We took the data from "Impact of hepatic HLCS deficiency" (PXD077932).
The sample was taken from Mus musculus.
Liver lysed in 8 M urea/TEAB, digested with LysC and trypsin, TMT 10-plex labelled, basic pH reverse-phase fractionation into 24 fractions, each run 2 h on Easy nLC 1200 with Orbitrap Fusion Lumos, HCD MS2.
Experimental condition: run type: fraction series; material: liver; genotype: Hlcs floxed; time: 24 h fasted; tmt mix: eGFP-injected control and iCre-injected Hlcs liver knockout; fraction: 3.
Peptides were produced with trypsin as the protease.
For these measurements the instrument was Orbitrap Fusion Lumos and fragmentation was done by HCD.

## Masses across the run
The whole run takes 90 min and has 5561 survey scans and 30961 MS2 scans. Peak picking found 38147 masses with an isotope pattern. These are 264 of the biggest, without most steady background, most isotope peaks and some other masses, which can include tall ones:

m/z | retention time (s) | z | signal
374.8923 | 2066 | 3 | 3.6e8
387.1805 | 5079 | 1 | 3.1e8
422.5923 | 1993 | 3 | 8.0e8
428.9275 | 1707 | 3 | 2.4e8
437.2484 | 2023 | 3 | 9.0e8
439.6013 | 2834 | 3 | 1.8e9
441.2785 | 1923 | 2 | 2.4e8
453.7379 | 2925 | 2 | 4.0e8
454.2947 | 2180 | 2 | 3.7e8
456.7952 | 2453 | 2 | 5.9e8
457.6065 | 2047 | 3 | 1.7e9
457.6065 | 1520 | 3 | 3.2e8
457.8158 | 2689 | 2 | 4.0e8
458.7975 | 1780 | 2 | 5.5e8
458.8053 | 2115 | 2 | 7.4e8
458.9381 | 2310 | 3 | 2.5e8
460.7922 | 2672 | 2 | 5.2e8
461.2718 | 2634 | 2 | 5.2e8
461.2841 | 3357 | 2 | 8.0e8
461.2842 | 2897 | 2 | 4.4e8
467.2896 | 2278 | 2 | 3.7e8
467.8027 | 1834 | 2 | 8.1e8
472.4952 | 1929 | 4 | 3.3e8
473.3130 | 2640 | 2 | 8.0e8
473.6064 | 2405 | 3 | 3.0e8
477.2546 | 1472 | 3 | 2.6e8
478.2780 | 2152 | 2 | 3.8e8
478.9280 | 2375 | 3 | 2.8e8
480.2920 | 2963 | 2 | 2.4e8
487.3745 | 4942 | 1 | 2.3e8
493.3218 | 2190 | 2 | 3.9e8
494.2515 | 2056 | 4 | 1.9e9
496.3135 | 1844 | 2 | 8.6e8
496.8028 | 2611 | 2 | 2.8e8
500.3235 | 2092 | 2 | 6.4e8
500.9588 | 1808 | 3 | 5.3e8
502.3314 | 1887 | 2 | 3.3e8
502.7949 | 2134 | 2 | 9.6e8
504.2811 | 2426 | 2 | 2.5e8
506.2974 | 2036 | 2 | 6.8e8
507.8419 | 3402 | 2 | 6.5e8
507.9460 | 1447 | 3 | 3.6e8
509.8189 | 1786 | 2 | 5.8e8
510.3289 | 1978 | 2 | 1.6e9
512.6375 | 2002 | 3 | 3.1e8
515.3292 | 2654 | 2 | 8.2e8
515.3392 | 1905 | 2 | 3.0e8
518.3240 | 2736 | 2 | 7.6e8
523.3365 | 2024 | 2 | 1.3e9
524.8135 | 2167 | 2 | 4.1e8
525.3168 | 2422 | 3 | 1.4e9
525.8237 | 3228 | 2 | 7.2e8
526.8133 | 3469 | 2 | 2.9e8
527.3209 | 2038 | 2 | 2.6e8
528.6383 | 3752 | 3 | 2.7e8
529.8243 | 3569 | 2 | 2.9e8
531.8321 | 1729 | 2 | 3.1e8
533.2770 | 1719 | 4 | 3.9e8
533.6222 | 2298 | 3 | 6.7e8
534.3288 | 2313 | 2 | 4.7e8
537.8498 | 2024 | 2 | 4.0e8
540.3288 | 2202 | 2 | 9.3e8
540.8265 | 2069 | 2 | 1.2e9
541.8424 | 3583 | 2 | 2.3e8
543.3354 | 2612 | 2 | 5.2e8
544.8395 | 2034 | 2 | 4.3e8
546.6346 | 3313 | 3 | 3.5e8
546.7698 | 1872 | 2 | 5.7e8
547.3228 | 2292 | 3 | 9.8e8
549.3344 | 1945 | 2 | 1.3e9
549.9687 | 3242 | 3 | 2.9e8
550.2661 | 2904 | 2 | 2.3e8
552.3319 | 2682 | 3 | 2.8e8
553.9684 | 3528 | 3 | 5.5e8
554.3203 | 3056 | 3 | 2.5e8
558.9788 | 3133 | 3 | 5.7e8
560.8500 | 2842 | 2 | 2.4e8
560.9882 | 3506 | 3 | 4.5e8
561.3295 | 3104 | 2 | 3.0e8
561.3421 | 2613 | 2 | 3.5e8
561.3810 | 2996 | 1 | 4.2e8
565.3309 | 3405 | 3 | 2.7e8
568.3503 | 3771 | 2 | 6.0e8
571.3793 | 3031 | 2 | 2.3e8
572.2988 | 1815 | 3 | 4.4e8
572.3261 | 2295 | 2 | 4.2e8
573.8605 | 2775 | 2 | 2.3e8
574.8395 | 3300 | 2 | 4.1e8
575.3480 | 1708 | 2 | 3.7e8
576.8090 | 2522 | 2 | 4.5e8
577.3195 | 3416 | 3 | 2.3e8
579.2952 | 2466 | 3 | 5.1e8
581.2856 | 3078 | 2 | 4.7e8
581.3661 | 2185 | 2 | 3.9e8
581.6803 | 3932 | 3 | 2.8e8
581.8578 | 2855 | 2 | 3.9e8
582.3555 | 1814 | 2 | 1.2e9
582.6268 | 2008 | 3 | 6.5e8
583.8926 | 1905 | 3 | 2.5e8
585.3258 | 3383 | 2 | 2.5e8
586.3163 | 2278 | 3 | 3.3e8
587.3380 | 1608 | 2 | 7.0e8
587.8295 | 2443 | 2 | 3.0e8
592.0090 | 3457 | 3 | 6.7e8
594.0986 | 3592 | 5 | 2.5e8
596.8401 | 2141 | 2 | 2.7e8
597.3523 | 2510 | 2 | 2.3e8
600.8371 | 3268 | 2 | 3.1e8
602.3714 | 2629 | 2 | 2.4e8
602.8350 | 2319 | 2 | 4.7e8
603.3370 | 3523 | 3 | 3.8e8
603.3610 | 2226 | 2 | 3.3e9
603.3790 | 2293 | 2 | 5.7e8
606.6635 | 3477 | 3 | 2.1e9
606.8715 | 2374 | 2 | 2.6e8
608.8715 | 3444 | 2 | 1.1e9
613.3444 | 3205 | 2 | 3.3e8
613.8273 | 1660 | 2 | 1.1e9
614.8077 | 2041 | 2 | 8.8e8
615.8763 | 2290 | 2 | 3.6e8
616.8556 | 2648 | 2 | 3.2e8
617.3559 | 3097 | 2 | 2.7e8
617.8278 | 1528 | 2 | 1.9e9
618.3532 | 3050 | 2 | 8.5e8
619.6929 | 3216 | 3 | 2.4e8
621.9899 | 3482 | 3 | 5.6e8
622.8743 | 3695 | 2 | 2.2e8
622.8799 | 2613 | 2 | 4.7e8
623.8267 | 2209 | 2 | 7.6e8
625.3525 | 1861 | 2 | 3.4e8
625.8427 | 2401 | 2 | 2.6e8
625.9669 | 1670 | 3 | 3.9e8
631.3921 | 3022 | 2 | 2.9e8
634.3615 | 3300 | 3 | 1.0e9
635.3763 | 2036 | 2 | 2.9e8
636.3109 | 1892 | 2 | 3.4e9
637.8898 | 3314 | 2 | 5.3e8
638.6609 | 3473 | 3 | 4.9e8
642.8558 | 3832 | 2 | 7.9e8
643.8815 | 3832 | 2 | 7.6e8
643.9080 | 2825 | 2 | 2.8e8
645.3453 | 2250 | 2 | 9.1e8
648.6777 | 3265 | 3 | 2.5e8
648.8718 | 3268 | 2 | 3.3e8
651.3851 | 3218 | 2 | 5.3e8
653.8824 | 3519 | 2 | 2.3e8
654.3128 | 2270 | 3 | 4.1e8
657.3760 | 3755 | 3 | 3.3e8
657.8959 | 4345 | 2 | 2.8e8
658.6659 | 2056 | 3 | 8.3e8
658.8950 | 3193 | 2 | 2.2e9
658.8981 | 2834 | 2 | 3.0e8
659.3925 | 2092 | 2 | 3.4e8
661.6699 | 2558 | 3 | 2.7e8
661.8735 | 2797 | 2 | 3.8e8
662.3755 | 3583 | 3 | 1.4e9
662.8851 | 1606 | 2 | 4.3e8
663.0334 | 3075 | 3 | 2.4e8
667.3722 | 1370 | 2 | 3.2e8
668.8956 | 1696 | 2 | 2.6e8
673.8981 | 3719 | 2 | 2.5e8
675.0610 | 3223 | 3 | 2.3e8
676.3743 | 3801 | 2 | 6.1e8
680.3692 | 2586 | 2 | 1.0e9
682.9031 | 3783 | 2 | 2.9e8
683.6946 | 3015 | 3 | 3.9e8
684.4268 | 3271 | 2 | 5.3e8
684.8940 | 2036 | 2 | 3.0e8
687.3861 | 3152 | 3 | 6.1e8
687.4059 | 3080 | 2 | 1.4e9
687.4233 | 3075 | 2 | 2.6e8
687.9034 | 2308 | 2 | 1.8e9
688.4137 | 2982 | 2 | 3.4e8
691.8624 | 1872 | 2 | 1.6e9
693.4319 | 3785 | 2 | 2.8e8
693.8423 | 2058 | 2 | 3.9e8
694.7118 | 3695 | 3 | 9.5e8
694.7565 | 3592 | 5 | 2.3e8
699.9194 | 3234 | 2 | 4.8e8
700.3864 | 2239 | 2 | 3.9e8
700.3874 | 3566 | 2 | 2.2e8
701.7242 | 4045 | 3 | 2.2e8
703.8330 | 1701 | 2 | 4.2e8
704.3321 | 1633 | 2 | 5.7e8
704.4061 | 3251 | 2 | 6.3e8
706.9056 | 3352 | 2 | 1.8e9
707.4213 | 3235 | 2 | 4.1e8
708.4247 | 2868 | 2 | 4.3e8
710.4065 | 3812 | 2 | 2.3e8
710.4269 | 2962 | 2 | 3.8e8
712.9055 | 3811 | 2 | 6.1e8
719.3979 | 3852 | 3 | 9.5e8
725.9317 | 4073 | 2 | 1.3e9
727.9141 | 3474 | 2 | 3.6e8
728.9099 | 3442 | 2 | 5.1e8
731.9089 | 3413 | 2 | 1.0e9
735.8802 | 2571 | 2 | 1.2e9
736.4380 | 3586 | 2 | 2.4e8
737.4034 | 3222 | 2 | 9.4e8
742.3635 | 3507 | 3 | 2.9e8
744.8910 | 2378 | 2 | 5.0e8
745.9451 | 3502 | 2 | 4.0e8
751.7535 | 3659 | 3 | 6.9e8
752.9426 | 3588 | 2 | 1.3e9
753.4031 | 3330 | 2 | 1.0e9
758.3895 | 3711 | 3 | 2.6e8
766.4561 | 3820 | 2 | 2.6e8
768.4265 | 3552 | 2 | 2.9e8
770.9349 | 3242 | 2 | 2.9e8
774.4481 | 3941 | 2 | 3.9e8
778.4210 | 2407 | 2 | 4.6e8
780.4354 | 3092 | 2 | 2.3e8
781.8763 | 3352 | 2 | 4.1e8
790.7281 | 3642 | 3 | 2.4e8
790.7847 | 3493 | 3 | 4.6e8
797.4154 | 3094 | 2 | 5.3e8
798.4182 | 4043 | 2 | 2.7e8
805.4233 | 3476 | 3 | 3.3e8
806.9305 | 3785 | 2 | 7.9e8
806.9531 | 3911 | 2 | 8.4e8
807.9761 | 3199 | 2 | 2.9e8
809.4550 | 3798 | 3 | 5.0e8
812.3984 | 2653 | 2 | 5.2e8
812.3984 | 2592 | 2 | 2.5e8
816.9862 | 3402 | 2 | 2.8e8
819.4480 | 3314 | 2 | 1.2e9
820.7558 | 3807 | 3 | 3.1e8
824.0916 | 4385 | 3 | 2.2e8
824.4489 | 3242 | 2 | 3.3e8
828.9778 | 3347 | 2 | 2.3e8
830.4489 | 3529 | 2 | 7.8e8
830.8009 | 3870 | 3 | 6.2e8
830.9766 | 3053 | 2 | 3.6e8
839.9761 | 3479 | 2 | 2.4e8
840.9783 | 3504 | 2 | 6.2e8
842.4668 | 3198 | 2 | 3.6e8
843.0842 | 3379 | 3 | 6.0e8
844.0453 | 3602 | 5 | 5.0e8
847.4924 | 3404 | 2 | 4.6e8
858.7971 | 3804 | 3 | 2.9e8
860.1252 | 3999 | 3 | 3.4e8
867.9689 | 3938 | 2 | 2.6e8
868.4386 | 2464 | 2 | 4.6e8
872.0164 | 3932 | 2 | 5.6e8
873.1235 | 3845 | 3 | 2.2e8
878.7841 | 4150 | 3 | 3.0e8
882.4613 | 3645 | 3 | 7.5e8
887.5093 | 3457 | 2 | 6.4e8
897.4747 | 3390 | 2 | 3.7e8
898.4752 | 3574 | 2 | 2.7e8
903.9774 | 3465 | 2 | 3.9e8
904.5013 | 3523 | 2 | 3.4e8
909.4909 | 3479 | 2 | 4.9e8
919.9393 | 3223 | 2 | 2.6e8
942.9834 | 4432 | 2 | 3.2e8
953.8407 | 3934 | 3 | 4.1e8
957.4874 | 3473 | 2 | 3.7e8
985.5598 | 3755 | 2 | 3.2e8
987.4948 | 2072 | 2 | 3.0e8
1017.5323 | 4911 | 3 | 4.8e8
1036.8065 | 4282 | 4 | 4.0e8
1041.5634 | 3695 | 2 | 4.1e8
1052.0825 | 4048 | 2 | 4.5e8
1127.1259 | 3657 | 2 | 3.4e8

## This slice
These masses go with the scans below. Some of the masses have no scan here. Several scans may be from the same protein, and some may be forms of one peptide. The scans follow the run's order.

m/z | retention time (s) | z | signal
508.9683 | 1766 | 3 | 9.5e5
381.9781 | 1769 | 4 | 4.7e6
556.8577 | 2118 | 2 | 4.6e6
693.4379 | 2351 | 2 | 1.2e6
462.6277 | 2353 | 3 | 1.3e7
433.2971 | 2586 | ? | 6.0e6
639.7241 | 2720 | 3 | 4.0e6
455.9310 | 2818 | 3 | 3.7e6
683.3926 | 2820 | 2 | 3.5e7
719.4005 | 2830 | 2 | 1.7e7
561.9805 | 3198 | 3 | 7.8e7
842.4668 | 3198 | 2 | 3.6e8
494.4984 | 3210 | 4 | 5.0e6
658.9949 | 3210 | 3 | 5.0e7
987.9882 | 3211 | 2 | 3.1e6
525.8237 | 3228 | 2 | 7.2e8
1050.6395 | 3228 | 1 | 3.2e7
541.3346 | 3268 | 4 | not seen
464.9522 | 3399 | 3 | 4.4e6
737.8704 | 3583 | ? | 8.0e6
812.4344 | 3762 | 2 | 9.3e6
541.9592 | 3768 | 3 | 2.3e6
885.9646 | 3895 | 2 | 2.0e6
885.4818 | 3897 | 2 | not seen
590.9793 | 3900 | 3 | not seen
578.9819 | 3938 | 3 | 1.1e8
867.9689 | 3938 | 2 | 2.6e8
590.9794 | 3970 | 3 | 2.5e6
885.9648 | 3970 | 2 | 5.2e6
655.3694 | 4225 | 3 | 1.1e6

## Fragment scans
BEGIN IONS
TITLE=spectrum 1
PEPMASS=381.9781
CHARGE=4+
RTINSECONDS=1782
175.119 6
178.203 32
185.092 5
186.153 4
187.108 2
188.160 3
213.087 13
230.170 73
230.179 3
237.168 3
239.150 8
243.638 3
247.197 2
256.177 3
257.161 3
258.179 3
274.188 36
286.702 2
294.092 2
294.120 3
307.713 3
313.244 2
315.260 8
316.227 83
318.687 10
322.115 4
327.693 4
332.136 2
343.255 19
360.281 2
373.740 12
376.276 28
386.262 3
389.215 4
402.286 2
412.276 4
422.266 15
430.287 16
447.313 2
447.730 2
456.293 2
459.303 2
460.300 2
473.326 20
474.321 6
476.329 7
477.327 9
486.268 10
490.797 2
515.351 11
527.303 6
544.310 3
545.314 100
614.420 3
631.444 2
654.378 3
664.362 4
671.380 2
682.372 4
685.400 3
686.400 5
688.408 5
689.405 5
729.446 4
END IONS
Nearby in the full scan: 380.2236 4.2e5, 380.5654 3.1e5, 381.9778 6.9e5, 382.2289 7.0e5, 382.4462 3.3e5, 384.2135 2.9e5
Best hit: [+229.1629]-LSDHPDVRK[+229.1629]
Estimated confidence: 99%
Other candidates: none close
Assigned peaks:
- 185.092: internal PD-CO
- 213.087: internal PD
- 230.170: cleaved tag
- 256.177: internal VR
- 258.179: y2-NH3²⁺
- 307.713: y3-NH3²⁺
- 315.260: a1
- 316.227: y3²⁺
- 343.255: b1
- 373.740: y4²⁺
- 376.276: y1
- 412.276: b2-H2O
- 422.266: y5²⁺
- 430.287: b2
- 447.730: b6²⁺
- 490.797: y6²⁺
- 515.351: y2-NH3
- 527.303: b3-H2O
- 545.314: b3
- 614.420: y3-NH3
- 631.444: y3
- 654.378: a4
- 664.362: b4-H2O
- 682.372: b4
- 729.446: y4-NH3

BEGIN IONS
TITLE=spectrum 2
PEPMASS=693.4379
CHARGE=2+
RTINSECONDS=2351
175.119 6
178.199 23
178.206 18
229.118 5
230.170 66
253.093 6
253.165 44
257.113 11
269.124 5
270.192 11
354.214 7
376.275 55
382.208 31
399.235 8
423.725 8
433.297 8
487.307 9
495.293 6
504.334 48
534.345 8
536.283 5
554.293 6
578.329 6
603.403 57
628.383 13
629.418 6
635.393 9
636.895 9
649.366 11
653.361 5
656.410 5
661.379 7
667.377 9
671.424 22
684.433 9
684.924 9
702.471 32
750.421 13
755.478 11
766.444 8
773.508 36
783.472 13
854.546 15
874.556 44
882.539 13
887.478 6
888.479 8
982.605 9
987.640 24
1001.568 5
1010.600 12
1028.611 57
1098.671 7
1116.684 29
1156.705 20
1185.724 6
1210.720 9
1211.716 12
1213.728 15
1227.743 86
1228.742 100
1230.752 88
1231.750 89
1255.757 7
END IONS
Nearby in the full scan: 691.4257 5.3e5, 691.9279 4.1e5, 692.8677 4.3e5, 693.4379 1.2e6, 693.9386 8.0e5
Best hit: IRELTAVVQK[+229.1629]
Estimated confidence: 99%
Other candidates: none close
Assigned peaks:
- 230.170: cleaved tag
- 253.165: b2-NH3
- 270.192: b2
- 376.275: y1
- 382.208: b3-NH3
- 399.235: b3
- 487.307: y2-NH3
- 495.293: b4-NH3
- 504.334: y2
- 603.403: y3
- 628.383: y9-NH3²⁺
- 636.895: y9²⁺
- 667.377: b6-NH3
- 684.433: p-H2O²⁺
- 684.924: p-NH3²⁺
- 702.471: y4
- 755.478: a7
- 766.444: b7-NH3
- 773.508: y5
- 783.472: b7
- 854.546: a8
- 874.556: y6
- 882.539: b8
- 982.605: a9
- 987.640: y7
- 1010.600: b9
- 1098.671: y8-H2O
- 1116.684: y8
- 1255.757: y9-NH3

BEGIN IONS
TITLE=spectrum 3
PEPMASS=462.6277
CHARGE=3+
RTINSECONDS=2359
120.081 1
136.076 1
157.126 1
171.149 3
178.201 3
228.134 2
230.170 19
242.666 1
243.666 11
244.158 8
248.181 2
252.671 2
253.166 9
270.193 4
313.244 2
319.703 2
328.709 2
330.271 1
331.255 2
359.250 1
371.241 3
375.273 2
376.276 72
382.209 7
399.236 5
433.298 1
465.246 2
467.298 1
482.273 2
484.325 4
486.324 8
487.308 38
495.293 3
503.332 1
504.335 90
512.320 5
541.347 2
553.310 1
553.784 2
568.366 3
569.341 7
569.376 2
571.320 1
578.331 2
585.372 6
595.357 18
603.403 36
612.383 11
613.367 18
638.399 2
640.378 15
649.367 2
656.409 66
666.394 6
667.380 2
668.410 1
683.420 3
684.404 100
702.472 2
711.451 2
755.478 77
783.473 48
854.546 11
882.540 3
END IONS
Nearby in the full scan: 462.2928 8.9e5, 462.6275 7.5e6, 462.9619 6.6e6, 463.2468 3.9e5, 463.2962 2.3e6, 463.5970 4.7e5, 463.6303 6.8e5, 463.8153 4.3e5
The same neutral mass as scan 2, in a different charge state and at about the same time. The peaks in common include scan 2's b2, b3, b7, b8, y1, y2, y3 and y4.
Best hit: IRELTAVVQK[+229.1629]
Estimated confidence: 99%
Other candidates: none close
Assigned peaks:
- 228.134: internal VQ
- 230.170: cleaved tag
- 244.158: y2-NH3²⁺
- 252.671: y2²⁺
- 253.166: b2-NH3
- 270.193: b2
- 359.250: y1-NH3
- 371.241: a3
- 376.276: y1
- 382.209: b3-NH3
- 399.236: b3
- 484.325: a4
- 486.324: y2-H2O
- 487.308: y2-NH3
- 495.293: b4-NH3
- 504.335: y2
- 512.320: b4
- 585.372: a5
- 595.357: b5-H2O
- 603.403: y3
- 613.367: b5
- 656.409: a6
- 666.394: b6-H2O
- 667.380: b6-NH3
- 684.404: b6
- 702.472: y4
- 755.478: a7
- 783.473: b7
- 854.546: a8
- 882.540: b8

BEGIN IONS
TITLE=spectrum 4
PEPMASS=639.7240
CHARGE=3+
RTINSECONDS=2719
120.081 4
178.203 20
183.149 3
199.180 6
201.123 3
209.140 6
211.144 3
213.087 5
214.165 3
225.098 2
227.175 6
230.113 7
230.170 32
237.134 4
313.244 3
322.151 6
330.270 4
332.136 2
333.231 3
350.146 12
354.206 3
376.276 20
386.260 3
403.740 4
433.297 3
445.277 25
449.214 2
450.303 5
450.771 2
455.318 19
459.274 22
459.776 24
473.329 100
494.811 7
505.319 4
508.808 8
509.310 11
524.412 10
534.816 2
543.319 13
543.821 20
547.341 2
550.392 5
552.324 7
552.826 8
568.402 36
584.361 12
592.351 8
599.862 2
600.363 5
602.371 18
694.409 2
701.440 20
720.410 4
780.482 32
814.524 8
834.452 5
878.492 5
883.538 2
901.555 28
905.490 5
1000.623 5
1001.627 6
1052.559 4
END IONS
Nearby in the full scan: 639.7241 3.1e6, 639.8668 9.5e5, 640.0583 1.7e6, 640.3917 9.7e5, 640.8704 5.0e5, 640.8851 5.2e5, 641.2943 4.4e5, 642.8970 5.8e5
Best hit: K[+229.1629]PLPDHVSIVEPK[+229.1629]
Estimated confidence: 95%
Other candidates: none close
Assigned peaks:
- 183.149: internal PL-CO
- 201.123: internal SI
- 209.140: internal HV-CO
- 211.144: internal PL
- 213.087: internal PD
- 230.170: cleaved tag
- 237.134: internal HV
- 330.270: a1
- 333.231: b4²⁺
- 350.146: internal PDH
- 376.276: y1
- 449.214: internal PDHV
- 455.318: b2
- 459.274: b6²⁺
- 459.776: b6²⁺ isotope
- 473.329: y2
- 508.808: b7²⁺
- 509.310: b7²⁺ isotope
- 543.319: b8-H2O²⁺
- 550.392: b3-H2O
- 552.324: b8²⁺
- 552.826: b8²⁺ isotope
- 568.402: b3
- 584.361: y3-H2O
- 599.862: b9-H2O²⁺
- 602.371: y3
- 701.440: y4
- 780.482: b5
- 814.524: y5
- 883.538: y6-H2O
- 901.555: y6
- 1000.623: y7
- 1001.627: y7 isotope

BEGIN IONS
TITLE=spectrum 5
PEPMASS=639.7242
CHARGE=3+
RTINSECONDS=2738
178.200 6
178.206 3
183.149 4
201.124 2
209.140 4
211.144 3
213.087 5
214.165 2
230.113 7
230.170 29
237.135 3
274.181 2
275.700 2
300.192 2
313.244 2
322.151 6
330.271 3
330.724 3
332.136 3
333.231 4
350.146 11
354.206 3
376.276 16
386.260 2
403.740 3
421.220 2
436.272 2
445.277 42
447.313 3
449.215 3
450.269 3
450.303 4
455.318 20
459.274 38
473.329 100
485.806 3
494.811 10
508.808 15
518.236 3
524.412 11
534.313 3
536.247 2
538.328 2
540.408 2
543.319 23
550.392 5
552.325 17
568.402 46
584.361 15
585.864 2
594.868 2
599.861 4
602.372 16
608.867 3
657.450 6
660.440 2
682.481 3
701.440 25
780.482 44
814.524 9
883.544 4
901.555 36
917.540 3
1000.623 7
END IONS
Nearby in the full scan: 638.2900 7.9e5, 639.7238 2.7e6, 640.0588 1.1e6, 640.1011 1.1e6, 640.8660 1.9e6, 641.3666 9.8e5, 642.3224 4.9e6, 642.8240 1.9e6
The same precursor as scan 4 and at about the same time. Recurring here: scan 4's b8²⁺, y1, y2, y3, y4, y5, y6 and y7.
Best hit: K[+229.1629]PLPDHVSIVEPK[+229.1629]
Estimated confidence: 95%
Other candidates: none close
Assigned peaks:
- 183.149: internal PL-CO
- 201.124: internal SI
- 209.140: internal HV-CO
- 211.144: internal PL
- 213.087: internal PD
- 230.170: cleaved tag
- 237.135: internal HV
- 275.700: b3-H2O²⁺
- 300.192: internal VSI
- 330.271: a1
- 333.231: b4²⁺
- 350.146: internal PDH
- 376.276: y1
- 449.215: internal PDHV
- 450.269: b6-H2O²⁺
- 455.318: b2
- 459.274: b6²⁺
- 473.329: y2
- 508.808: b7²⁺
- 536.247: internal PDHVS
- 540.408: a3
- 543.319: b8-H2O²⁺
- 550.392: b3-H2O
- 552.325: b8²⁺
- 568.402: b3
- 584.361: y3-H2O
- 599.861: b9-H2O²⁺
- 602.372: y3
- 608.867: b9²⁺
- 701.440: y4
- 780.482: b5
- 814.524: y5
- 883.544: y6-H2O
- 901.555: y6
- 917.540: b6
- 1000.623: y7

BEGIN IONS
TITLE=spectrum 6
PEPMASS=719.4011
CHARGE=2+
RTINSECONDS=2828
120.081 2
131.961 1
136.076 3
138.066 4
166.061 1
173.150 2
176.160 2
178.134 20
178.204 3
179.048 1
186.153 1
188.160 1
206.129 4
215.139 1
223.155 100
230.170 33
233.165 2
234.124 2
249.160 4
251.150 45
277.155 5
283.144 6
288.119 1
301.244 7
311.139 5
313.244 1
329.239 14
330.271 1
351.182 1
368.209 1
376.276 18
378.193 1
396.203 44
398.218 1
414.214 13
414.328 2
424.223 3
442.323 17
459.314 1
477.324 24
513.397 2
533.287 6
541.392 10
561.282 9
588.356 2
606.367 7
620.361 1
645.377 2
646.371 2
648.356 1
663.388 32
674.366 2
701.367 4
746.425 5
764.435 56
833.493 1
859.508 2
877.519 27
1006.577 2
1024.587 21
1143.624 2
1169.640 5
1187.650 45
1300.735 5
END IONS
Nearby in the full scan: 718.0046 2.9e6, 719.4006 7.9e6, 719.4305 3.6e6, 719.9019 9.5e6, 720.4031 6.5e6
Best hit: HIYFITGETK[+229.1629]
Estimated confidence: 99%
Other candidates: none close
Assigned peaks:
- 120.081: immonium F
- 136.076: immonium Y
- 215.139: internal IT
- 223.155: a2
- 230.170: cleaved tag
- 249.160: internal IY-CO
- 251.150: b2
- 277.155: internal IY
- 283.144: internal YF-CO
- 288.119: internal TGE
- 311.139: internal YF
- 376.276: y1
- 396.203: b3-H2O
- 414.214: b3
- 424.223: internal IYF
- 459.314: y2-H2O
- 477.324: y2
- 533.287: a4
- 561.282: b4
- 588.356: y3-H2O
- 606.367: y3
- 645.377: y4-H2O
- 646.371: a5
- 663.388: y4
- 674.366: b5
- 746.425: y5-H2O
- 764.435: y5
- 859.508: y6-H2O
- 877.519: y6
- 1006.577: y7-H2O
- 1024.587: y7
- 1169.640: y8-H2O
- 1187.650: y8
- 1300.735: y9

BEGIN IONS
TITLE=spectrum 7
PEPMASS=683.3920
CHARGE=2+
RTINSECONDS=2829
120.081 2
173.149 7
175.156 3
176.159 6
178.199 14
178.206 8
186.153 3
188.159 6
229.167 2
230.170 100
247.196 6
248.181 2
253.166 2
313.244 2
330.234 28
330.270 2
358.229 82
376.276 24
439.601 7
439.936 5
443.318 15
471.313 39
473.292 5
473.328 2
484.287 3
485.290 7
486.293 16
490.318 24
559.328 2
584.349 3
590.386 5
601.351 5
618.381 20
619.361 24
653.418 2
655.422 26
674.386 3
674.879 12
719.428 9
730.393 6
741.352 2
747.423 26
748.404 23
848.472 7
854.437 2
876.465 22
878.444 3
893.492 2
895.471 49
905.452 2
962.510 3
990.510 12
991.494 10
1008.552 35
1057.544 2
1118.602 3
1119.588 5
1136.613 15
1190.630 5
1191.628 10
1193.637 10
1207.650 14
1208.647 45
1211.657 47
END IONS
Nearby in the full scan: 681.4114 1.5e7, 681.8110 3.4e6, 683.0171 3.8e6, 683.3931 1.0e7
Best hit: [+229.1629]-QIFEENK[+229.1629]
Estimated confidence: 99%
Other candidates: none close
Assigned peaks:
- 120.081: immonium F
- 230.170: cleaved tag
- 330.234: a1
- 358.229: b1
- 376.276: y1
- 443.318: a2
- 471.313: b2
- 473.292: y2-NH3
- 490.318: y2
- 590.386: a3
- 601.351: b3-NH3
- 618.381: b3
- 619.361: y3
- 674.386: p-H2O²⁺
- 674.879: p-NH3²⁺
- 719.428: a4
- 730.393: b4-NH3
- 747.423: b4
- 748.404: y4
- 848.472: a5
- 876.465: b5
- 878.444: y5-NH3
- 895.471: y5
- 962.510: a6
- 990.510: b6
- 1008.552: y6

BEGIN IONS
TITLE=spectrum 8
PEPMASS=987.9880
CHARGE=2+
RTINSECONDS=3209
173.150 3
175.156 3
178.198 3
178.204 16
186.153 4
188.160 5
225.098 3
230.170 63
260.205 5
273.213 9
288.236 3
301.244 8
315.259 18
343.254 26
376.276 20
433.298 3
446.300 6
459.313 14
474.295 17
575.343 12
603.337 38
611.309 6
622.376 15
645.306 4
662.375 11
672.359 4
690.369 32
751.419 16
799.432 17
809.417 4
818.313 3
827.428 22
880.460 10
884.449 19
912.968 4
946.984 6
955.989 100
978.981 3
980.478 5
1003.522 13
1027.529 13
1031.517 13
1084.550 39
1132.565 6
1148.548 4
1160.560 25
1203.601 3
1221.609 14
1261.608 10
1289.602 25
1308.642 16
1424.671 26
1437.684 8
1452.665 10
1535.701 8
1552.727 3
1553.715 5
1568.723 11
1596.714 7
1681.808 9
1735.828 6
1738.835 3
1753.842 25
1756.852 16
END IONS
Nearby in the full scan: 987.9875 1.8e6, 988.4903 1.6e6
Best hit: [+229.1629]-LMESHGFEEYM[+15.9949]K[+229.1629]
Estimated confidence: 99%
Other candidates: none close
Assigned peaks:
- 230.170: cleaved tag
- 315.259: a1
- 343.254: b1
- 376.276: y1
- 446.300: a2
- 459.313: y2-CH4SO
- 474.295: b2
- 575.343: a3
- 603.337: b3
- 622.376: y3-CH4SO
- 645.306: b9²⁺
- 662.375: a4
- 672.359: b4-H2O
- 690.369: b4
- 751.419: y4-CH4SO
- 799.432: a5
- 809.417: b5-H2O
- 827.428: b5
- 880.460: y5-CH4SO
- 884.449: b6
- 955.989: p-CH4SO²⁺
- 978.981: p-H2O²⁺
- 1003.522: a7
- 1027.529: y6-CH4SO
- 1031.517: b7
- 1084.550: y7-CH4SO
- 1132.565: a8
- 1148.548: y7
- 1160.560: b8
- 1221.609: y8-CH4SO
- 1261.608: a9
- 1289.602: b9
- 1308.642: y9-CH4SO
- 1424.671: a10
- 1437.684: y10-CH4SO
- 1452.665: b10
- 1535.701: b11-CH4SO
- 1568.723: y11-CH4SO

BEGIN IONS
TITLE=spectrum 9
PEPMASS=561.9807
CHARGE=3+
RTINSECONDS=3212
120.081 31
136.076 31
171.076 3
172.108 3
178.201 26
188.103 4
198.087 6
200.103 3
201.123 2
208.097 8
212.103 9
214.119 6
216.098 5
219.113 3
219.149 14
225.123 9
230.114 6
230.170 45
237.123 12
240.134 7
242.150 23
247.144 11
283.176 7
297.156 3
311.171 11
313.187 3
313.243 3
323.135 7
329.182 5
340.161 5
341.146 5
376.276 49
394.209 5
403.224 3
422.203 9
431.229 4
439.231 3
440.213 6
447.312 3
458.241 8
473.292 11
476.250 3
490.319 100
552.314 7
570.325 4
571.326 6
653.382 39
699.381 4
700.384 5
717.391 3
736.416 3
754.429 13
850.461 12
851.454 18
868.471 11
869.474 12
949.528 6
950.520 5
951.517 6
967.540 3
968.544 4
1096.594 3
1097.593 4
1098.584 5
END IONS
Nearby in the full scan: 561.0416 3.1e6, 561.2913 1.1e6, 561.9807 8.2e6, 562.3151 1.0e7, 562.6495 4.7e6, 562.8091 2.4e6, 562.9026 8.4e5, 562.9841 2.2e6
Best hit: LQAGTVFVNTYNK[+229.1629]
Estimated confidence: 99%
Other candidates: none close
Assigned peaks:
- 120.081: immonium F
- 136.076: immonium Y
- 172.108: internal QA-CO
- 188.103: internal NT-CO
- 198.087: internal NT-H2O
- 200.103: internal QA
- 201.123: internal TV
- 212.103: internal AGT-H2O
- 214.119: internal VN
- 216.098: internal NT
- 219.149: internal VF-CO
- 225.123: b2-NH3
- 230.114: internal AGT
- 230.170: cleaved tag
- 242.150: b2
- 247.144: internal VF
- 313.187: b3
- 329.182: internal AGTV
- 376.276: y1
- 473.292: y2-NH3
- 490.319: y2
- 552.314: b6-H2O
- 570.325: b6
- 653.382: y3
- 699.381: b7-H2O
- 717.391: b7
- 736.416: y4-H2O
- 754.429: y4
- 850.461: y5-H2O
- 868.471: y5
- 869.474: y5 isotope
- 949.528: y6-H2O
- 950.520: y6-NH3
- 951.517: y6-NH3 isotope
- 967.540: y6
- 1096.594: y7-H2O

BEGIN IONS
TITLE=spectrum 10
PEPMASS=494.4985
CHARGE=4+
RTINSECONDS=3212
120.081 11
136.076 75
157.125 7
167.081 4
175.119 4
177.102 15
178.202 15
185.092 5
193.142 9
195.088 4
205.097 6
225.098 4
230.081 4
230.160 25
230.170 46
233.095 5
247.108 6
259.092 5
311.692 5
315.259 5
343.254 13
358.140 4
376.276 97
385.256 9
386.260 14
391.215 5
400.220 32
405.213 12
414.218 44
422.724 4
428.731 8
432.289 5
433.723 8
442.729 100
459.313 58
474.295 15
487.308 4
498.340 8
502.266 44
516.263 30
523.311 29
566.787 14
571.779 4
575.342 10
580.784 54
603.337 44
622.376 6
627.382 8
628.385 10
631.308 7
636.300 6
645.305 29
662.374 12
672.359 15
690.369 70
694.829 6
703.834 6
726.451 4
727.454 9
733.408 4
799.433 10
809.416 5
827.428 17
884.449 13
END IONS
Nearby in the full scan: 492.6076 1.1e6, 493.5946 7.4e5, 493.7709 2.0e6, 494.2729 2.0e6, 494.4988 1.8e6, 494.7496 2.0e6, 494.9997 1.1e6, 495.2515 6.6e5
The same neutral mass as scan 8, in a different charge state and at about the same time. Shared peaks include scan 8's b1, b2, b3, b4, b5, b6, b9²⁺ and y1.
Best hit: [+229.1629]-LMESHGFEEYM[+15.9949]K[+229.1629]
Estimated confidence: 99%
Other candidates: none close
Assigned peaks:
- 120.081: immonium F
- 136.076: immonium Y
- 177.102: internal GF-CO
- 195.088: internal HG
- 205.097: internal GF
- 225.098: internal SH
- 230.170: cleaved tag
- 259.092: internal EE
- 315.259: a1
- 343.254: b1
- 376.276: y1
- 405.213: b5-H2O²⁺
- 414.218: b5²⁺
- 433.723: b6-H2O²⁺
- 442.729: b6²⁺
- 459.313: y2-CH4SO
- 474.295: b2
- 516.263: b7²⁺
- 523.311: y2
- 571.779: b8-H2O²⁺
- 575.342: a3
- 580.784: b8²⁺
- 603.337: b3
- 622.376: y3-CH4SO
- 636.300: b9-H2O²⁺
- 645.305: b9²⁺
- 662.374: a4
- 672.359: b4-H2O
- 690.369: b4
- 799.433: a5
- 809.416: b5-H2O
- 827.428: b5
- 884.449: b6

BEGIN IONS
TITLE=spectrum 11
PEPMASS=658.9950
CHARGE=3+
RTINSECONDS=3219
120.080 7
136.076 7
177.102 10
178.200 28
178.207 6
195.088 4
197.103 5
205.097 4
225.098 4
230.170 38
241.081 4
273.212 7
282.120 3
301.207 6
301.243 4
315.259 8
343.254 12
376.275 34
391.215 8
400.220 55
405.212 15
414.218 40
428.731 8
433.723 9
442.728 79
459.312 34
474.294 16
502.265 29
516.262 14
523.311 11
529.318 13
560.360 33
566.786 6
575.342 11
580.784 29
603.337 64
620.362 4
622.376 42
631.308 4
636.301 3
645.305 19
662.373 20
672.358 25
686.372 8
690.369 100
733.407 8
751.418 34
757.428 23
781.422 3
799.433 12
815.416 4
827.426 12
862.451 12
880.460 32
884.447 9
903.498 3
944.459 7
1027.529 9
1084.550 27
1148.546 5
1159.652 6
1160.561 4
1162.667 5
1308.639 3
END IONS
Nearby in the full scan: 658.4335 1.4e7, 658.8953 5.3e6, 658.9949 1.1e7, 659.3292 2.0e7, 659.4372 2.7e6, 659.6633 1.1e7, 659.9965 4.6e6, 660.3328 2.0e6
The same neutral mass as scan 8, in a different charge state and at about the same time. Shared peaks include scan 8's b3, b4, b5, b6, b8, b9²⁺, y1 and y7.
Best hit: [+229.1629]-LMESHGFEEYM[+15.9949]K[+229.1629]
Estimated confidence: 99%
Other candidates: none close
Assigned peaks:
- 120.080: immonium F
- 136.076: immonium Y
- 177.102: internal GF-CO
- 195.088: internal HG
- 197.103: internal SH-CO
- 205.097: internal GF
- 225.098: internal SH
- 230.170: cleaved tag
- 282.120: internal SHG
- 315.259: a1
- 343.254: b1
- 376.275: y1
- 405.212: b5-H2O²⁺
- 414.218: b5²⁺
- 433.723: b6-H2O²⁺
- 442.728: b6²⁺
- 459.312: y2-CH4SO
- 474.294: b2
- 516.262: b7²⁺
- 523.311: y2
- 575.342: a3
- 580.784: b8²⁺
- 603.337: b3
- 622.376: y3-CH4SO
- 636.301: b9-H2O²⁺
- 645.305: b9²⁺
- 662.373: a4
- 672.358: b4-H2O
- 686.372: y3
- 690.369: b4
- 751.418: y4-CH4SO
- 799.433: a5
- 815.416: y4
- 827.426: b5
- 880.460: y5-CH4SO
- 884.447: b6
- 944.459: y5
- 1027.529: y6-CH4SO
- 1084.550: y7-CH4SO
- 1148.546: y7
- 1160.561: b8
- 1308.639: y9-CH4SO
Looks chimeric with: [+229.1629]-ALDLDPSK[+229.1629] [z=2] - b3 529.318, y3 560.360, b5 757.428, y6 903.498

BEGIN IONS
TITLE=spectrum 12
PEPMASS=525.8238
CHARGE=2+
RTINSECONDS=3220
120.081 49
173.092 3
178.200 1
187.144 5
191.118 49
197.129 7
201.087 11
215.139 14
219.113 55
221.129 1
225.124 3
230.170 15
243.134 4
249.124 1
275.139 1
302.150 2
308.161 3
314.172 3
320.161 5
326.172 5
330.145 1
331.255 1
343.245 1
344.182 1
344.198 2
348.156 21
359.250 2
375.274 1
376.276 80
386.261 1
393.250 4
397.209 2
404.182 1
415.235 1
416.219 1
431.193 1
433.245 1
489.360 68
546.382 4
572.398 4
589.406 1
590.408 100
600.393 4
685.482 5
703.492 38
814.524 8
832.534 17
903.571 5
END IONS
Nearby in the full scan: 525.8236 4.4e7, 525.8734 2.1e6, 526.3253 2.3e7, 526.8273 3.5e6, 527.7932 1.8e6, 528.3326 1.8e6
Best hit: FAELTLK[+229.1629]
Estimated confidence: 99%
Other candidates: none close
Assigned peaks:
- 120.081: immonium F
- 173.092: internal AE-CO
- 187.144: internal LT-CO
- 191.118: a2
- 197.129: internal LT-H2O
- 201.087: internal AE
- 215.139: internal LT
- 219.113: b2
- 225.124: internal EL-H2O
- 230.170: cleaved tag
- 243.134: internal EL
- 314.172: internal AEL
- 320.161: a3
- 326.172: internal ELT-H2O
- 330.145: b3-H2O
- 343.245: y4-H2O²⁺
- 344.182: internal ELT
- 348.156: b3
- 359.250: y1-NH3
- 376.276: y1
- 489.360: y2
- 572.398: y3-H2O
- 590.408: y3
- 685.482: y4-H2O
- 703.492: y4
- 814.524: y5-H2O
- 832.534: y5
- 903.571: y6

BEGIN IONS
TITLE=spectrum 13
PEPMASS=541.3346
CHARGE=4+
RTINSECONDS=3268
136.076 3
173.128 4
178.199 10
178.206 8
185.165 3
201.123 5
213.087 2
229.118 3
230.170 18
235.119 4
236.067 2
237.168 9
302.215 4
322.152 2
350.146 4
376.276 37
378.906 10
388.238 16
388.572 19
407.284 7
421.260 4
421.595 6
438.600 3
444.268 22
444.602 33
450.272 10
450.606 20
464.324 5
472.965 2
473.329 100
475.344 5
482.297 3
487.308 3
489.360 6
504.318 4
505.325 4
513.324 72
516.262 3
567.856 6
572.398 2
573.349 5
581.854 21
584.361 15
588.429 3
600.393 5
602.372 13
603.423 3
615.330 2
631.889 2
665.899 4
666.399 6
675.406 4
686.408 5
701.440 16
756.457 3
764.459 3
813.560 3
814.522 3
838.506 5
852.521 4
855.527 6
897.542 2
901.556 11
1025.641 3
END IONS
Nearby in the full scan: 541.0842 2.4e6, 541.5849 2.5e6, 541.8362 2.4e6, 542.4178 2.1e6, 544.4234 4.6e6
Against scan 5, this peptide measures about 245.16 Da heavier. Recurring here: scan 5's y1, y2, y3, y4, y5 and y6. Moved by the same mass, divided by the ion's charge: that scan's b3 to 813.560, b5 to 1025.641, b6²⁺ to 581.854.
Best hit: [+229.1629]-K[+229.1629]P[+15.9949]LPDHVSIVEPK[+229.1629]
Estimated confidence: 70%
Other candidates: something else [30%]
Assigned peaks:
- 173.128: internal SI-CO
- 201.123: internal SI
- 213.087: internal PD
- 229.118: internal VE
- 230.170: cleaved tag
- 237.168: y2²⁺
- 350.146: internal PDH
- 376.276: y1
- 388.238: b6³⁺
- 388.572: b6³⁺ isotope
- 407.284: b3²⁺
- 421.260: b7³⁺
- 450.272: b8³⁺
- 473.329: y2
- 504.318: b5-H2O²⁺
- 513.324: b5²⁺
- 581.854: b6²⁺
- 584.361: y3-H2O
- 602.372: y3
- 665.899: b8-H2O²⁺
- 666.399: b8-H2O²⁺ isotope
- 701.440: y4
- 813.560: b3
- 814.522: y5
- 901.556: y6
- 1025.641: b5

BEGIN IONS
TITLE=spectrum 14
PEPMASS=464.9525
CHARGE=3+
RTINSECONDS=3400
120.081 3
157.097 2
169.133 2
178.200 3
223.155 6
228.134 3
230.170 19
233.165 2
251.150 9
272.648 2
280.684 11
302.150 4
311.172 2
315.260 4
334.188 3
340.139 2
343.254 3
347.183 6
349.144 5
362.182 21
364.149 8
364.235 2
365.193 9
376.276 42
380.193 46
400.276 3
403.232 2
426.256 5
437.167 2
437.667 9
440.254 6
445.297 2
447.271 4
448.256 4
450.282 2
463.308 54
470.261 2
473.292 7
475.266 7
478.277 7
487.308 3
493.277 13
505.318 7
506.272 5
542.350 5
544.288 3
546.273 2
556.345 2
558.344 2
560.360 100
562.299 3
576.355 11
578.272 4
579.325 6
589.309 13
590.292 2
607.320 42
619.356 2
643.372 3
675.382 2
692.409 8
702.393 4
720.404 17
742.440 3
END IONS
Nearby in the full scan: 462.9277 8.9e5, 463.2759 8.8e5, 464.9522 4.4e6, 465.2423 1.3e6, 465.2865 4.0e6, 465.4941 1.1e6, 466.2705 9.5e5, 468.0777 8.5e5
Best hit: ELHINLIPSK[+229.1629]
Estimated confidence: 99%
Other candidates: none close
Assigned peaks:
- 223.155: y2-H2O²⁺
- 228.134: internal IN
- 230.170: cleaved tag
- 251.150: internal LH
- 280.684: y3²⁺
- 362.182: b3-H2O
- 364.235: internal LHI
- 365.193: internal HIN
- 376.276: y1
- 380.193: b3
- 445.297: y2-H2O
- 463.308: y2
- 475.266: b4-H2O
- 478.277: internal LHIN
- 493.277: b4
- 542.350: y3-H2O
- 560.360: y3
- 579.325: a5
- 589.309: b5-H2O
- 590.292: b5-NH3
- 607.320: b5
- 692.409: a6
- 702.393: b6-H2O
- 720.404: b6

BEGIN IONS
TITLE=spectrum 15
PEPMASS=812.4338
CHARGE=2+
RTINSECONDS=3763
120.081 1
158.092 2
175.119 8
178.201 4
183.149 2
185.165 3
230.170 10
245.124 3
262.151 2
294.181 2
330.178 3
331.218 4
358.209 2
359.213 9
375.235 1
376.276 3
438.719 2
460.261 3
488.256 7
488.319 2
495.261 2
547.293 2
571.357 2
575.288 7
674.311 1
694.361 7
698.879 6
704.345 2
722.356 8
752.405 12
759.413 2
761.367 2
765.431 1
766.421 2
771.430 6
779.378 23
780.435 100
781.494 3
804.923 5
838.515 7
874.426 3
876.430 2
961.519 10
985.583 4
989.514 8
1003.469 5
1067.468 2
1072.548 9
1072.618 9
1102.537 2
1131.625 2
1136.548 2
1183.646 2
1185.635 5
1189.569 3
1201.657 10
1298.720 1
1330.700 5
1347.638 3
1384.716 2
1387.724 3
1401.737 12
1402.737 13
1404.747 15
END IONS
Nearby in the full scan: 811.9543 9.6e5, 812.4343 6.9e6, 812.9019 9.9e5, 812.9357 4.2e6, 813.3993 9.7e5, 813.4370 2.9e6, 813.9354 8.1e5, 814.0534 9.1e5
Best hit: [+229.1629]-EESFGPIM[+15.9949]IISR
Estimated confidence: 99%
Other candidates: none close
Assigned peaks:
- 120.081: immonium F
- 158.092: y1-NH3
- 175.119: y1
- 230.170: cleaved tag
- 245.124: y2-NH3
- 262.151: y2
- 331.218: a1
- 358.209: y3-NH3
- 359.213: b1
- 375.235: y3
- 460.261: a2
- 488.256: b2
- 488.319: y4
- 547.293: a3
- 571.357: y5-CH4SO
- 575.288: b3
- 694.361: a4
- 704.345: b4-H2O
- 722.356: b4
- 761.367: b5-H2O
- 779.378: b5
- 780.435: p-CH4SO²⁺
- 781.494: y7-CH4SO
- 838.515: y8-CH4SO
- 876.430: b6
- 961.519: a7
- 985.583: y9-CH4SO
- 989.514: b7
- 1072.548: b8-CH4SO
- 1072.618: y10-CH4SO
- 1136.548: b8
- 1185.635: b9-CH4SO
- 1201.657: y11-CH4SO
- 1298.720: b10-CH4SO

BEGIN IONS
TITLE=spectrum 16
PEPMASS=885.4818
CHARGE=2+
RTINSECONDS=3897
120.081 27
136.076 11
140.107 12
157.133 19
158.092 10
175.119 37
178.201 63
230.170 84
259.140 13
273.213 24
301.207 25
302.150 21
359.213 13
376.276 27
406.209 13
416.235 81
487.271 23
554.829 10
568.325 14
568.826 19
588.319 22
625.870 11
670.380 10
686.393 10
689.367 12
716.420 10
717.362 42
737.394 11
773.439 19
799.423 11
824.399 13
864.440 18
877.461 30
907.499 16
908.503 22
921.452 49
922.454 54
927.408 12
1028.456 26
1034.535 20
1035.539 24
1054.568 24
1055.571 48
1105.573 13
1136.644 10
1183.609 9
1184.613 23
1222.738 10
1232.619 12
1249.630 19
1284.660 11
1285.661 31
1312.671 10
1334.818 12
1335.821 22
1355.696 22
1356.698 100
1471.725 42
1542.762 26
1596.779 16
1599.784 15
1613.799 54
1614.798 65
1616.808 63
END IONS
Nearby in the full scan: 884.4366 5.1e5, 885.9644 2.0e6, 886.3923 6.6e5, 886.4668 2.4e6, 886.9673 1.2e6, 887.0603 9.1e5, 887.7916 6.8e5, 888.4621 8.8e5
Best hit: [+229.1629]-ANATEFGLASGVFTR
Estimated confidence: 90%
Other candidates: none close
Assigned peaks:
- 120.081: immonium F
- 158.092: y1-NH3
- 175.119: y1
- 230.170: cleaved tag
- 259.140: y2-NH3
- 273.213: a1
- 301.207: b1
- 406.209: y3-NH3
- 737.394: y7
- 907.499: y9
- 1054.568: y10
- 1183.609: y11
- 1284.660: y12
- 1355.696: y13

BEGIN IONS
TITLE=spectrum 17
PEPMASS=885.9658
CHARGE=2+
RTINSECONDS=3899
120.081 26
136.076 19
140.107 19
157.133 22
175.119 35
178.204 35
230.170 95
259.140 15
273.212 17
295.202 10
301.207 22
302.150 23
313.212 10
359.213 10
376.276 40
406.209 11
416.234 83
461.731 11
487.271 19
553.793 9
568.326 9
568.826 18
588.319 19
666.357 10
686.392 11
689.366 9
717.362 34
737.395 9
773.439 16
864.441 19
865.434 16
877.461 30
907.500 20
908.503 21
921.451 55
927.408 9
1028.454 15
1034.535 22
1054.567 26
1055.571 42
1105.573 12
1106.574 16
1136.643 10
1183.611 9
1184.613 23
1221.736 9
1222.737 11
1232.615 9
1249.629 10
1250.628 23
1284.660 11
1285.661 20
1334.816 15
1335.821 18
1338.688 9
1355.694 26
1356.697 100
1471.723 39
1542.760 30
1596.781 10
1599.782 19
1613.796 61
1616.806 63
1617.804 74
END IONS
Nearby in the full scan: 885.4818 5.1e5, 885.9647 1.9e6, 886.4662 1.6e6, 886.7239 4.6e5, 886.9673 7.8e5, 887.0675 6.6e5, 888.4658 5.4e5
Against scan 16, this peptide measures about 0.97 Da heavier. Recurring here: that scan's b1, y1, y7, y9, y10, y11, y12 and y13.
Best hit: [+229.1629]-AN[+0.9840]ATEFGLASGVFTR
Estimated confidence: 99%
Other candidates: none close
Assigned peaks:
- 120.081: immonium F
- 175.119: y1
- 230.170: cleaved tag
- 259.140: y2-NH3
- 273.212: a1
- 301.207: b1
- 406.209: y3-NH3
- 416.234: b2
- 487.271: b3
- 588.319: b4
- 666.357: y6
- 689.366: a5
- 717.362: b5
- 737.395: y7
- 907.500: y9
- 908.503: y9 isotope
- 921.451: b7
- 1034.535: b8
- 1054.567: y10
- 1105.573: b9
- 1106.574: b9 isotope
- 1183.611: y11
- 1249.629: b11
- 1284.660: y12
- 1355.694: y13

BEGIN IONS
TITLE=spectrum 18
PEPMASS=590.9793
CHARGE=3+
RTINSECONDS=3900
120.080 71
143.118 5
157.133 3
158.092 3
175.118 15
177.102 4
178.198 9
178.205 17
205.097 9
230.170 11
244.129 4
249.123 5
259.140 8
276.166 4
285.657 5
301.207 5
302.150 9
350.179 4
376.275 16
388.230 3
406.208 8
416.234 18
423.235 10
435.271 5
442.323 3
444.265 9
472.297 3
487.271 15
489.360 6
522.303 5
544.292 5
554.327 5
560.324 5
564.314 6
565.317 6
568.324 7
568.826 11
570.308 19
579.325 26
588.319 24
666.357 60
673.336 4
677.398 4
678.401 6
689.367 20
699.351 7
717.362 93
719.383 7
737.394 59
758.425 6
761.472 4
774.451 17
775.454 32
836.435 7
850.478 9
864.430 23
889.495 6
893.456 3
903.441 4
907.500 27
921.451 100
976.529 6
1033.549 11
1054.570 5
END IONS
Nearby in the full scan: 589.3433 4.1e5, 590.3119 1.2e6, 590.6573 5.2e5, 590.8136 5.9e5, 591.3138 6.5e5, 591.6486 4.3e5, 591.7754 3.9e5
The same neutral mass as scan 17, at another charge and at about the same time. Recurring here: scan 17's b4, b5, b7, y1, y6, y7, y9 and y10.
Best hit: [+229.1629]-AN[+0.9840]ATEFGLASGVFTR
Estimated confidence: 99%
Other candidates: none close
Assigned peaks:
- 120.080: immonium F
- 158.092: y1-NH3
- 175.118: y1
- 177.102: internal FG-CO
- 205.097: internal FG
- 230.170: cleaved tag
- 244.129: internal SGV
- 249.123: internal FT
- 259.140: y2-NH3
- 276.166: y2
- 301.207: b1
- 406.208: y3-NH3
- 416.234: b2
- 423.235: y3
- 487.271: b3
- 522.303: y4
- 560.324: a4
- 570.308: b4-H2O
- 579.325: y5
- 588.319: b4
- 666.357: y6
- 689.367: a5
- 699.351: b5-H2O
- 717.362: b5
- 719.383: y7-H2O
- 737.394: y7
- 836.435: a6
- 850.478: y8
- 864.430: b6
- 889.495: y9-H2O
- 893.456: a7
- 903.441: b7-H2O
- 907.500: y9
- 921.451: b7
- 1054.570: y10

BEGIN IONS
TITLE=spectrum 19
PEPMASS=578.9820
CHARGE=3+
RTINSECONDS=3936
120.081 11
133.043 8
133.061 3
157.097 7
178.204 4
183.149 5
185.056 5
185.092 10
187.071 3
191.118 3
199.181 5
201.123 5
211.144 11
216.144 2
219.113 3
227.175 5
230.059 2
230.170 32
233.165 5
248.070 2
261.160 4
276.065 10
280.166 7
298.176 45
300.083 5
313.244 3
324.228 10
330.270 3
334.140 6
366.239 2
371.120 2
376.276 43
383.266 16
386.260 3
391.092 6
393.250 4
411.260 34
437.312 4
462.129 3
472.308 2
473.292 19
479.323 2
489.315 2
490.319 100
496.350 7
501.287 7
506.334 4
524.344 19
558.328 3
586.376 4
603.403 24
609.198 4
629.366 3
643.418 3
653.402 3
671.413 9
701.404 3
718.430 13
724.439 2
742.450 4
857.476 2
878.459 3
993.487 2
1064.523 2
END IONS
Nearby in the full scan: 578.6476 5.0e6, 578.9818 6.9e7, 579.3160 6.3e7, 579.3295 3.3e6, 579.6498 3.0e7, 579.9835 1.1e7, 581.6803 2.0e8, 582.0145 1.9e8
Best hit: SPLIIFADC[+57.0215]DLNK[+229.1629]
Estimated confidence: 99%
Other candidates: none close
Assigned peaks:
- 120.081: immonium F
- 133.043: immonium C(cam)
- 157.097: a2
- 183.149: internal PL-CO
- 185.092: b2
- 187.071: internal AD
- 191.118: internal FA-CO
- 199.181: internal LI-CO
- 211.144: internal PL
- 219.113: internal FA
- 227.175: internal LI
- 230.170: cleaved tag
- 233.165: internal IF-CO
- 248.070: internal DC[+57.0215]-CO
- 261.160: internal IF
- 276.065: internal DC[+57.0215]
- 280.166: b3-H2O
- 298.176: b3
- 324.228: internal PLI
- 334.140: internal FAD
- 376.276: y1
- 383.266: a4
- 391.092: internal DC[+57.0215]D
- 393.250: b4-H2O
- 411.260: b4
- 437.312: internal PLII
- 462.129: internal ADC[+57.0215]D
- 472.308: y2-H2O
- 473.292: y2-NH3
- 490.319: y2
- 496.350: a5
- 506.334: b5-H2O
- 524.344: b5
- 586.376: y3-NH3
- 603.403: y3
- 643.418: a6
- 653.402: b6-H2O
- 671.413: b6
- 701.404: y4-NH3
- 718.430: y4
- 724.439: b7-H2O
- 742.450: b7
- 857.476: b8
- 878.459: y5
- 993.487: y6
- 1064.523: y7

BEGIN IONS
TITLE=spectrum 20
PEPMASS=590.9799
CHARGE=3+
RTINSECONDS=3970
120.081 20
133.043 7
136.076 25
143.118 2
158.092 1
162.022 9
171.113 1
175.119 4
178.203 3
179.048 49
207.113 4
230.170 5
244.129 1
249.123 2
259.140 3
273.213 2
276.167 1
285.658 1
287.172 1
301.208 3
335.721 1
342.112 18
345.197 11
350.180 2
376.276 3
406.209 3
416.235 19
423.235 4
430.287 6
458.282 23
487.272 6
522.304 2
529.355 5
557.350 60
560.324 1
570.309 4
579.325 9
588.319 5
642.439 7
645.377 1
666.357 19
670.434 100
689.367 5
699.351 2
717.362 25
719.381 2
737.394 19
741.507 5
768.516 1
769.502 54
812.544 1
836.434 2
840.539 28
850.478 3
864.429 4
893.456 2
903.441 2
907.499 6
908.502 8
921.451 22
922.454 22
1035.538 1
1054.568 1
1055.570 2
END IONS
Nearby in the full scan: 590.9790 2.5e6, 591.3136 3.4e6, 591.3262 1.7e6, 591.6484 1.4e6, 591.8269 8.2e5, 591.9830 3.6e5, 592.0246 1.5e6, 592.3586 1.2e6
Same neutral mass as scan 17, at another charge. Recurring here: scan 17's b4, b5, b7, y1, y6, y7, y9 and y10.
Best hit: [+229.1629]-AN[+0.9840]ATEFGLASGVFTR
Estimated confidence: 99%
Other candidates: none close
Assigned peaks:
- 120.081: immonium F
- 158.092: y1-NH3
- 175.119: y1
- 230.170: cleaved tag
- 244.129: internal SGV
- 259.140: y2-NH3
- 273.213: a1
- 276.167: y2
- 301.208: b1
- 406.209: y3-NH3
- 416.235: b2
- 423.235: y3
- 487.272: b3
- 522.304: y4
- 560.324: a4
- 570.309: b4-H2O
- 579.325: y5
- 588.319: b4
- 666.357: y6
- 689.367: a5
- 699.351: b5-H2O
- 717.362: b5
- 719.381: y7-H2O
- 737.394: y7
- 836.434: a6
- 850.478: y8
- 864.429: b6
- 893.456: a7
- 903.441: b7-H2O
- 907.499: y9
- 921.451: b7
- 922.454: b7 isotope
- 1054.568: y10

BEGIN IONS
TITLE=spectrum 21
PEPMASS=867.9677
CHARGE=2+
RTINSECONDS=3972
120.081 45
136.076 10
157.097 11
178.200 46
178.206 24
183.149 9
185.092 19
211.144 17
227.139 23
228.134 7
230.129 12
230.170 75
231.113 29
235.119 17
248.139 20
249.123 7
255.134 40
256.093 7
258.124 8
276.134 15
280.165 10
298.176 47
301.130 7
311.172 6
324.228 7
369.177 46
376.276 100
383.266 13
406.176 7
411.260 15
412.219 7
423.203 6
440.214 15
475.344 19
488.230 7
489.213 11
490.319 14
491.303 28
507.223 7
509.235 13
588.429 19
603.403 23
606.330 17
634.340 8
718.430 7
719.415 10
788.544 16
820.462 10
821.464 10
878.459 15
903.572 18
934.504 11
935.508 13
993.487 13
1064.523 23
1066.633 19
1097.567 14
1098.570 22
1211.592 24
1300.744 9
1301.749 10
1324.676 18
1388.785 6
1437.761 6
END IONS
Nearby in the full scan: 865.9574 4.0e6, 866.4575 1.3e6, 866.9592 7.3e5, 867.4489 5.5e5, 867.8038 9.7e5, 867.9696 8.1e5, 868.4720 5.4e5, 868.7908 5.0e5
Same neutral mass as scan 19, in a different charge state. The peaks in common include scan 19's b4, y1, y2, y3, y4, y5, y6 and y7.
Best hit: SPLIIFADC[+57.0215]DLNK[+229.1629]
Estimated confidence: 99%
Other candidates: none close
Assigned peaks:
- 120.081: immonium F
- 157.097: a2
- 185.092: b2
- 230.170: cleaved tag
- 280.165: b3-H2O
- 298.176: b3
- 324.228: internal PLI
- 376.276: y1
- 383.266: a4
- 411.260: b4
- 490.319: y2
- 603.403: y3
- 718.430: y4
- 878.459: y5
- 993.487: y6
- 1064.523: y7
- 1211.592: y8
- 1324.676: y9
- 1437.761: y10

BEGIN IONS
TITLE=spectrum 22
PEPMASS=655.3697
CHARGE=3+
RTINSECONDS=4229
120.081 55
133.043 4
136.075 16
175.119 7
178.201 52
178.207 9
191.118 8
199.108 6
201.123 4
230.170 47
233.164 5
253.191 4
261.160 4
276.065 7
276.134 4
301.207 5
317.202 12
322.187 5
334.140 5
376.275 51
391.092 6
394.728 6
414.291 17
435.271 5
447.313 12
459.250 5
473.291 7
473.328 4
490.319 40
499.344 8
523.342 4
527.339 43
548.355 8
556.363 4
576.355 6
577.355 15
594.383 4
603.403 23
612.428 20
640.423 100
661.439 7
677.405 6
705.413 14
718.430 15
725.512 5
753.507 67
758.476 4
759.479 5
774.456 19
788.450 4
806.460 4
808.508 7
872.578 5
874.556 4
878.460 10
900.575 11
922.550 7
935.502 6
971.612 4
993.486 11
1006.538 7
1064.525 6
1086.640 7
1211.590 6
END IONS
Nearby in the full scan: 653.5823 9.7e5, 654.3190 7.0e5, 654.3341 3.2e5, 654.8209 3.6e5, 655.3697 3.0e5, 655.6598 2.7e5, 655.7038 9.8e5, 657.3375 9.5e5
Compared with scan 19, this peptide measures about 229.16 Da heavier. The peaks in common include that scan's y1, y2, y3, y4, y5, y6 and y7. Shifted by that mass: that scan's b3 to 527.339, b4 to 640.423, b5 to 753.507, b6 to 900.575, b7 to 971.612.
Best hit: [+229.1629]-SPLIIFADC[+57.0215]DLNK[+229.1629]
Estimated confidence: 99%
Other candidates: none close
Assigned peaks:
- 120.081: immonium F
- 133.043: immonium C(cam)
- 230.170: cleaved tag
- 233.164: internal IF-CO
- 261.160: internal IF
- 276.065: internal DC[+57.0215]
- 317.202: b1
- 334.140: internal FAD
- 376.275: y1
- 391.092: internal DC[+57.0215]D
- 473.291: y2-NH3
- 490.319: y2
- 499.344: a3
- 527.339: b3
- 603.403: y3
- 612.428: a4
- 640.423: b4
- 718.430: y4
- 725.512: a5
- 753.507: b5
- 872.578: a6
- 878.460: y5
- 900.575: b6
- 971.612: b7
- 993.486: y6
- 1064.525: y7
- 1086.640: b8
- 1211.590: y8

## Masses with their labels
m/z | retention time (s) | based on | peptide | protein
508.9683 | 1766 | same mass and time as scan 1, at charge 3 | [+229.1629]-LSDHPDVRK[+229.1629] | Aldh1l1
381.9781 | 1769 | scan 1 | [+229.1629]-LSDHPDVRK[+229.1629] | Aldh1l1
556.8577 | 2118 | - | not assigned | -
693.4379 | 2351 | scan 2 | IRELTAVVQK[+229.1629] | Rps3
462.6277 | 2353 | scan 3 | IRELTAVVQK[+229.1629] | Rps3
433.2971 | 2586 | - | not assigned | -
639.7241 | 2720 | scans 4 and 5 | K[+229.1629]PLPDHVSIVEPK[+229.1629] | Rps3
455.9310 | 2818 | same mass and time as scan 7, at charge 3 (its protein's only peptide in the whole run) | [+229.1629]-QIFEENK[+229.1629] | Tmem208 (rests on one peptide)
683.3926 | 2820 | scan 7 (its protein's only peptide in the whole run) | [+229.1629]-QIFEENK[+229.1629] | Tmem208 (rests on one peptide)
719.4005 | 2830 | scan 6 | HIYFITGETK[+229.1629] | Hsp90aa1
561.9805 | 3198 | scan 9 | LQAGTVFVNTYNK[+229.1629] | Aldh1l1
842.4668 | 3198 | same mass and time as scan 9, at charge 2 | LQAGTVFVNTYNK[+229.1629] | Aldh1l1
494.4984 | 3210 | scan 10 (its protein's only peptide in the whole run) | [+229.1629]-LMESHGFEEYM[+15.9949]K[+229.1629] | Fabp5 (rests on one peptide)
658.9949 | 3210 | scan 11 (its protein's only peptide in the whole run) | [+229.1629]-LMESHGFEEYM[+15.9949]K[+229.1629] | Fabp5 (rests on one peptide)
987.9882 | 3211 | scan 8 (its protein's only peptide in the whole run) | [+229.1629]-LMESHGFEEYM[+15.9949]K[+229.1629] | Fabp5 (rests on one peptide)
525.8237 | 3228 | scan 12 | FAELTLK[+229.1629] | Aldh1l1
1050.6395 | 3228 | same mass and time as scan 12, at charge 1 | FAELTLK[+229.1629] | Aldh1l1
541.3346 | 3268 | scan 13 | [+229.1629]-K[+229.1629]P[+15.9949]LPDHVSIVEPK[+229.1629] (uncertain) | Rps3, if the peptide is right
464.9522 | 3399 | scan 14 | ELHINLIPSK[+229.1629] | Hsp90aa1
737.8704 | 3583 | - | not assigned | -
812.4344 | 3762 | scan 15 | [+229.1629]-EESFGPIM[+15.9949]IISR | Aldh1l1
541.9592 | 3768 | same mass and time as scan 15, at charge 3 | [+229.1629]-EESFGPIM[+15.9949]IISR | Aldh1l1
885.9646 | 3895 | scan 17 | [+229.1629]-AN[+0.9840]ATEFGLASGVFTR | Aldh1l1
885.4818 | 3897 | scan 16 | [+229.1629]-ANATEFGLASGVFTR | Aldh1l1
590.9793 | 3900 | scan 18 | [+229.1629]-AN[+0.9840]ATEFGLASGVFTR | Aldh1l1
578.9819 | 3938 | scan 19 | SPLIIFADC[+57.0215]DLNK[+229.1629] | Aldh1l1
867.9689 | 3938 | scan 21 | SPLIIFADC[+57.0215]DLNK[+229.1629] | Aldh1l1
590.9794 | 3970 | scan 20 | [+229.1629]-AN[+0.9840]ATEFGLASGVFTR | Aldh1l1
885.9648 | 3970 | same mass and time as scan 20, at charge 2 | [+229.1629]-AN[+0.9840]ATEFGLASGVFTR | Aldh1l1
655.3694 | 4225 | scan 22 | [+229.1629]-SPLIIFADC[+57.0215]DLNK[+229.1629] | Aldh1l1

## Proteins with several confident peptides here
- Scans 1, 9, 12, 15, 16, 17, 18, 19, 20, 21 and 22: 6 peptides of Cytosolic 10-formyltetrahydrofolate dehydrogenase (Aldh1l1, Q8R0Y6). These scans cover residues 609-615, 637-645, 678-690, 803-814, 827-841 and 853-865 of its 902 residues.
- Scans 2, 3, 4 and 5: 2 peptides of Small ribosomal subunit protein uS3 (Rps3, P62908). These scans cover residues 66-75 and 202-214 of its 243 residues. Scan 13 may belong here too.
- Scans 6 and 14: 2 peptides of Heat shock protein HSP 90-alpha (Hsp90aa1, P07901). These scans cover residues 75-84 and 491-500 of its 733 residues.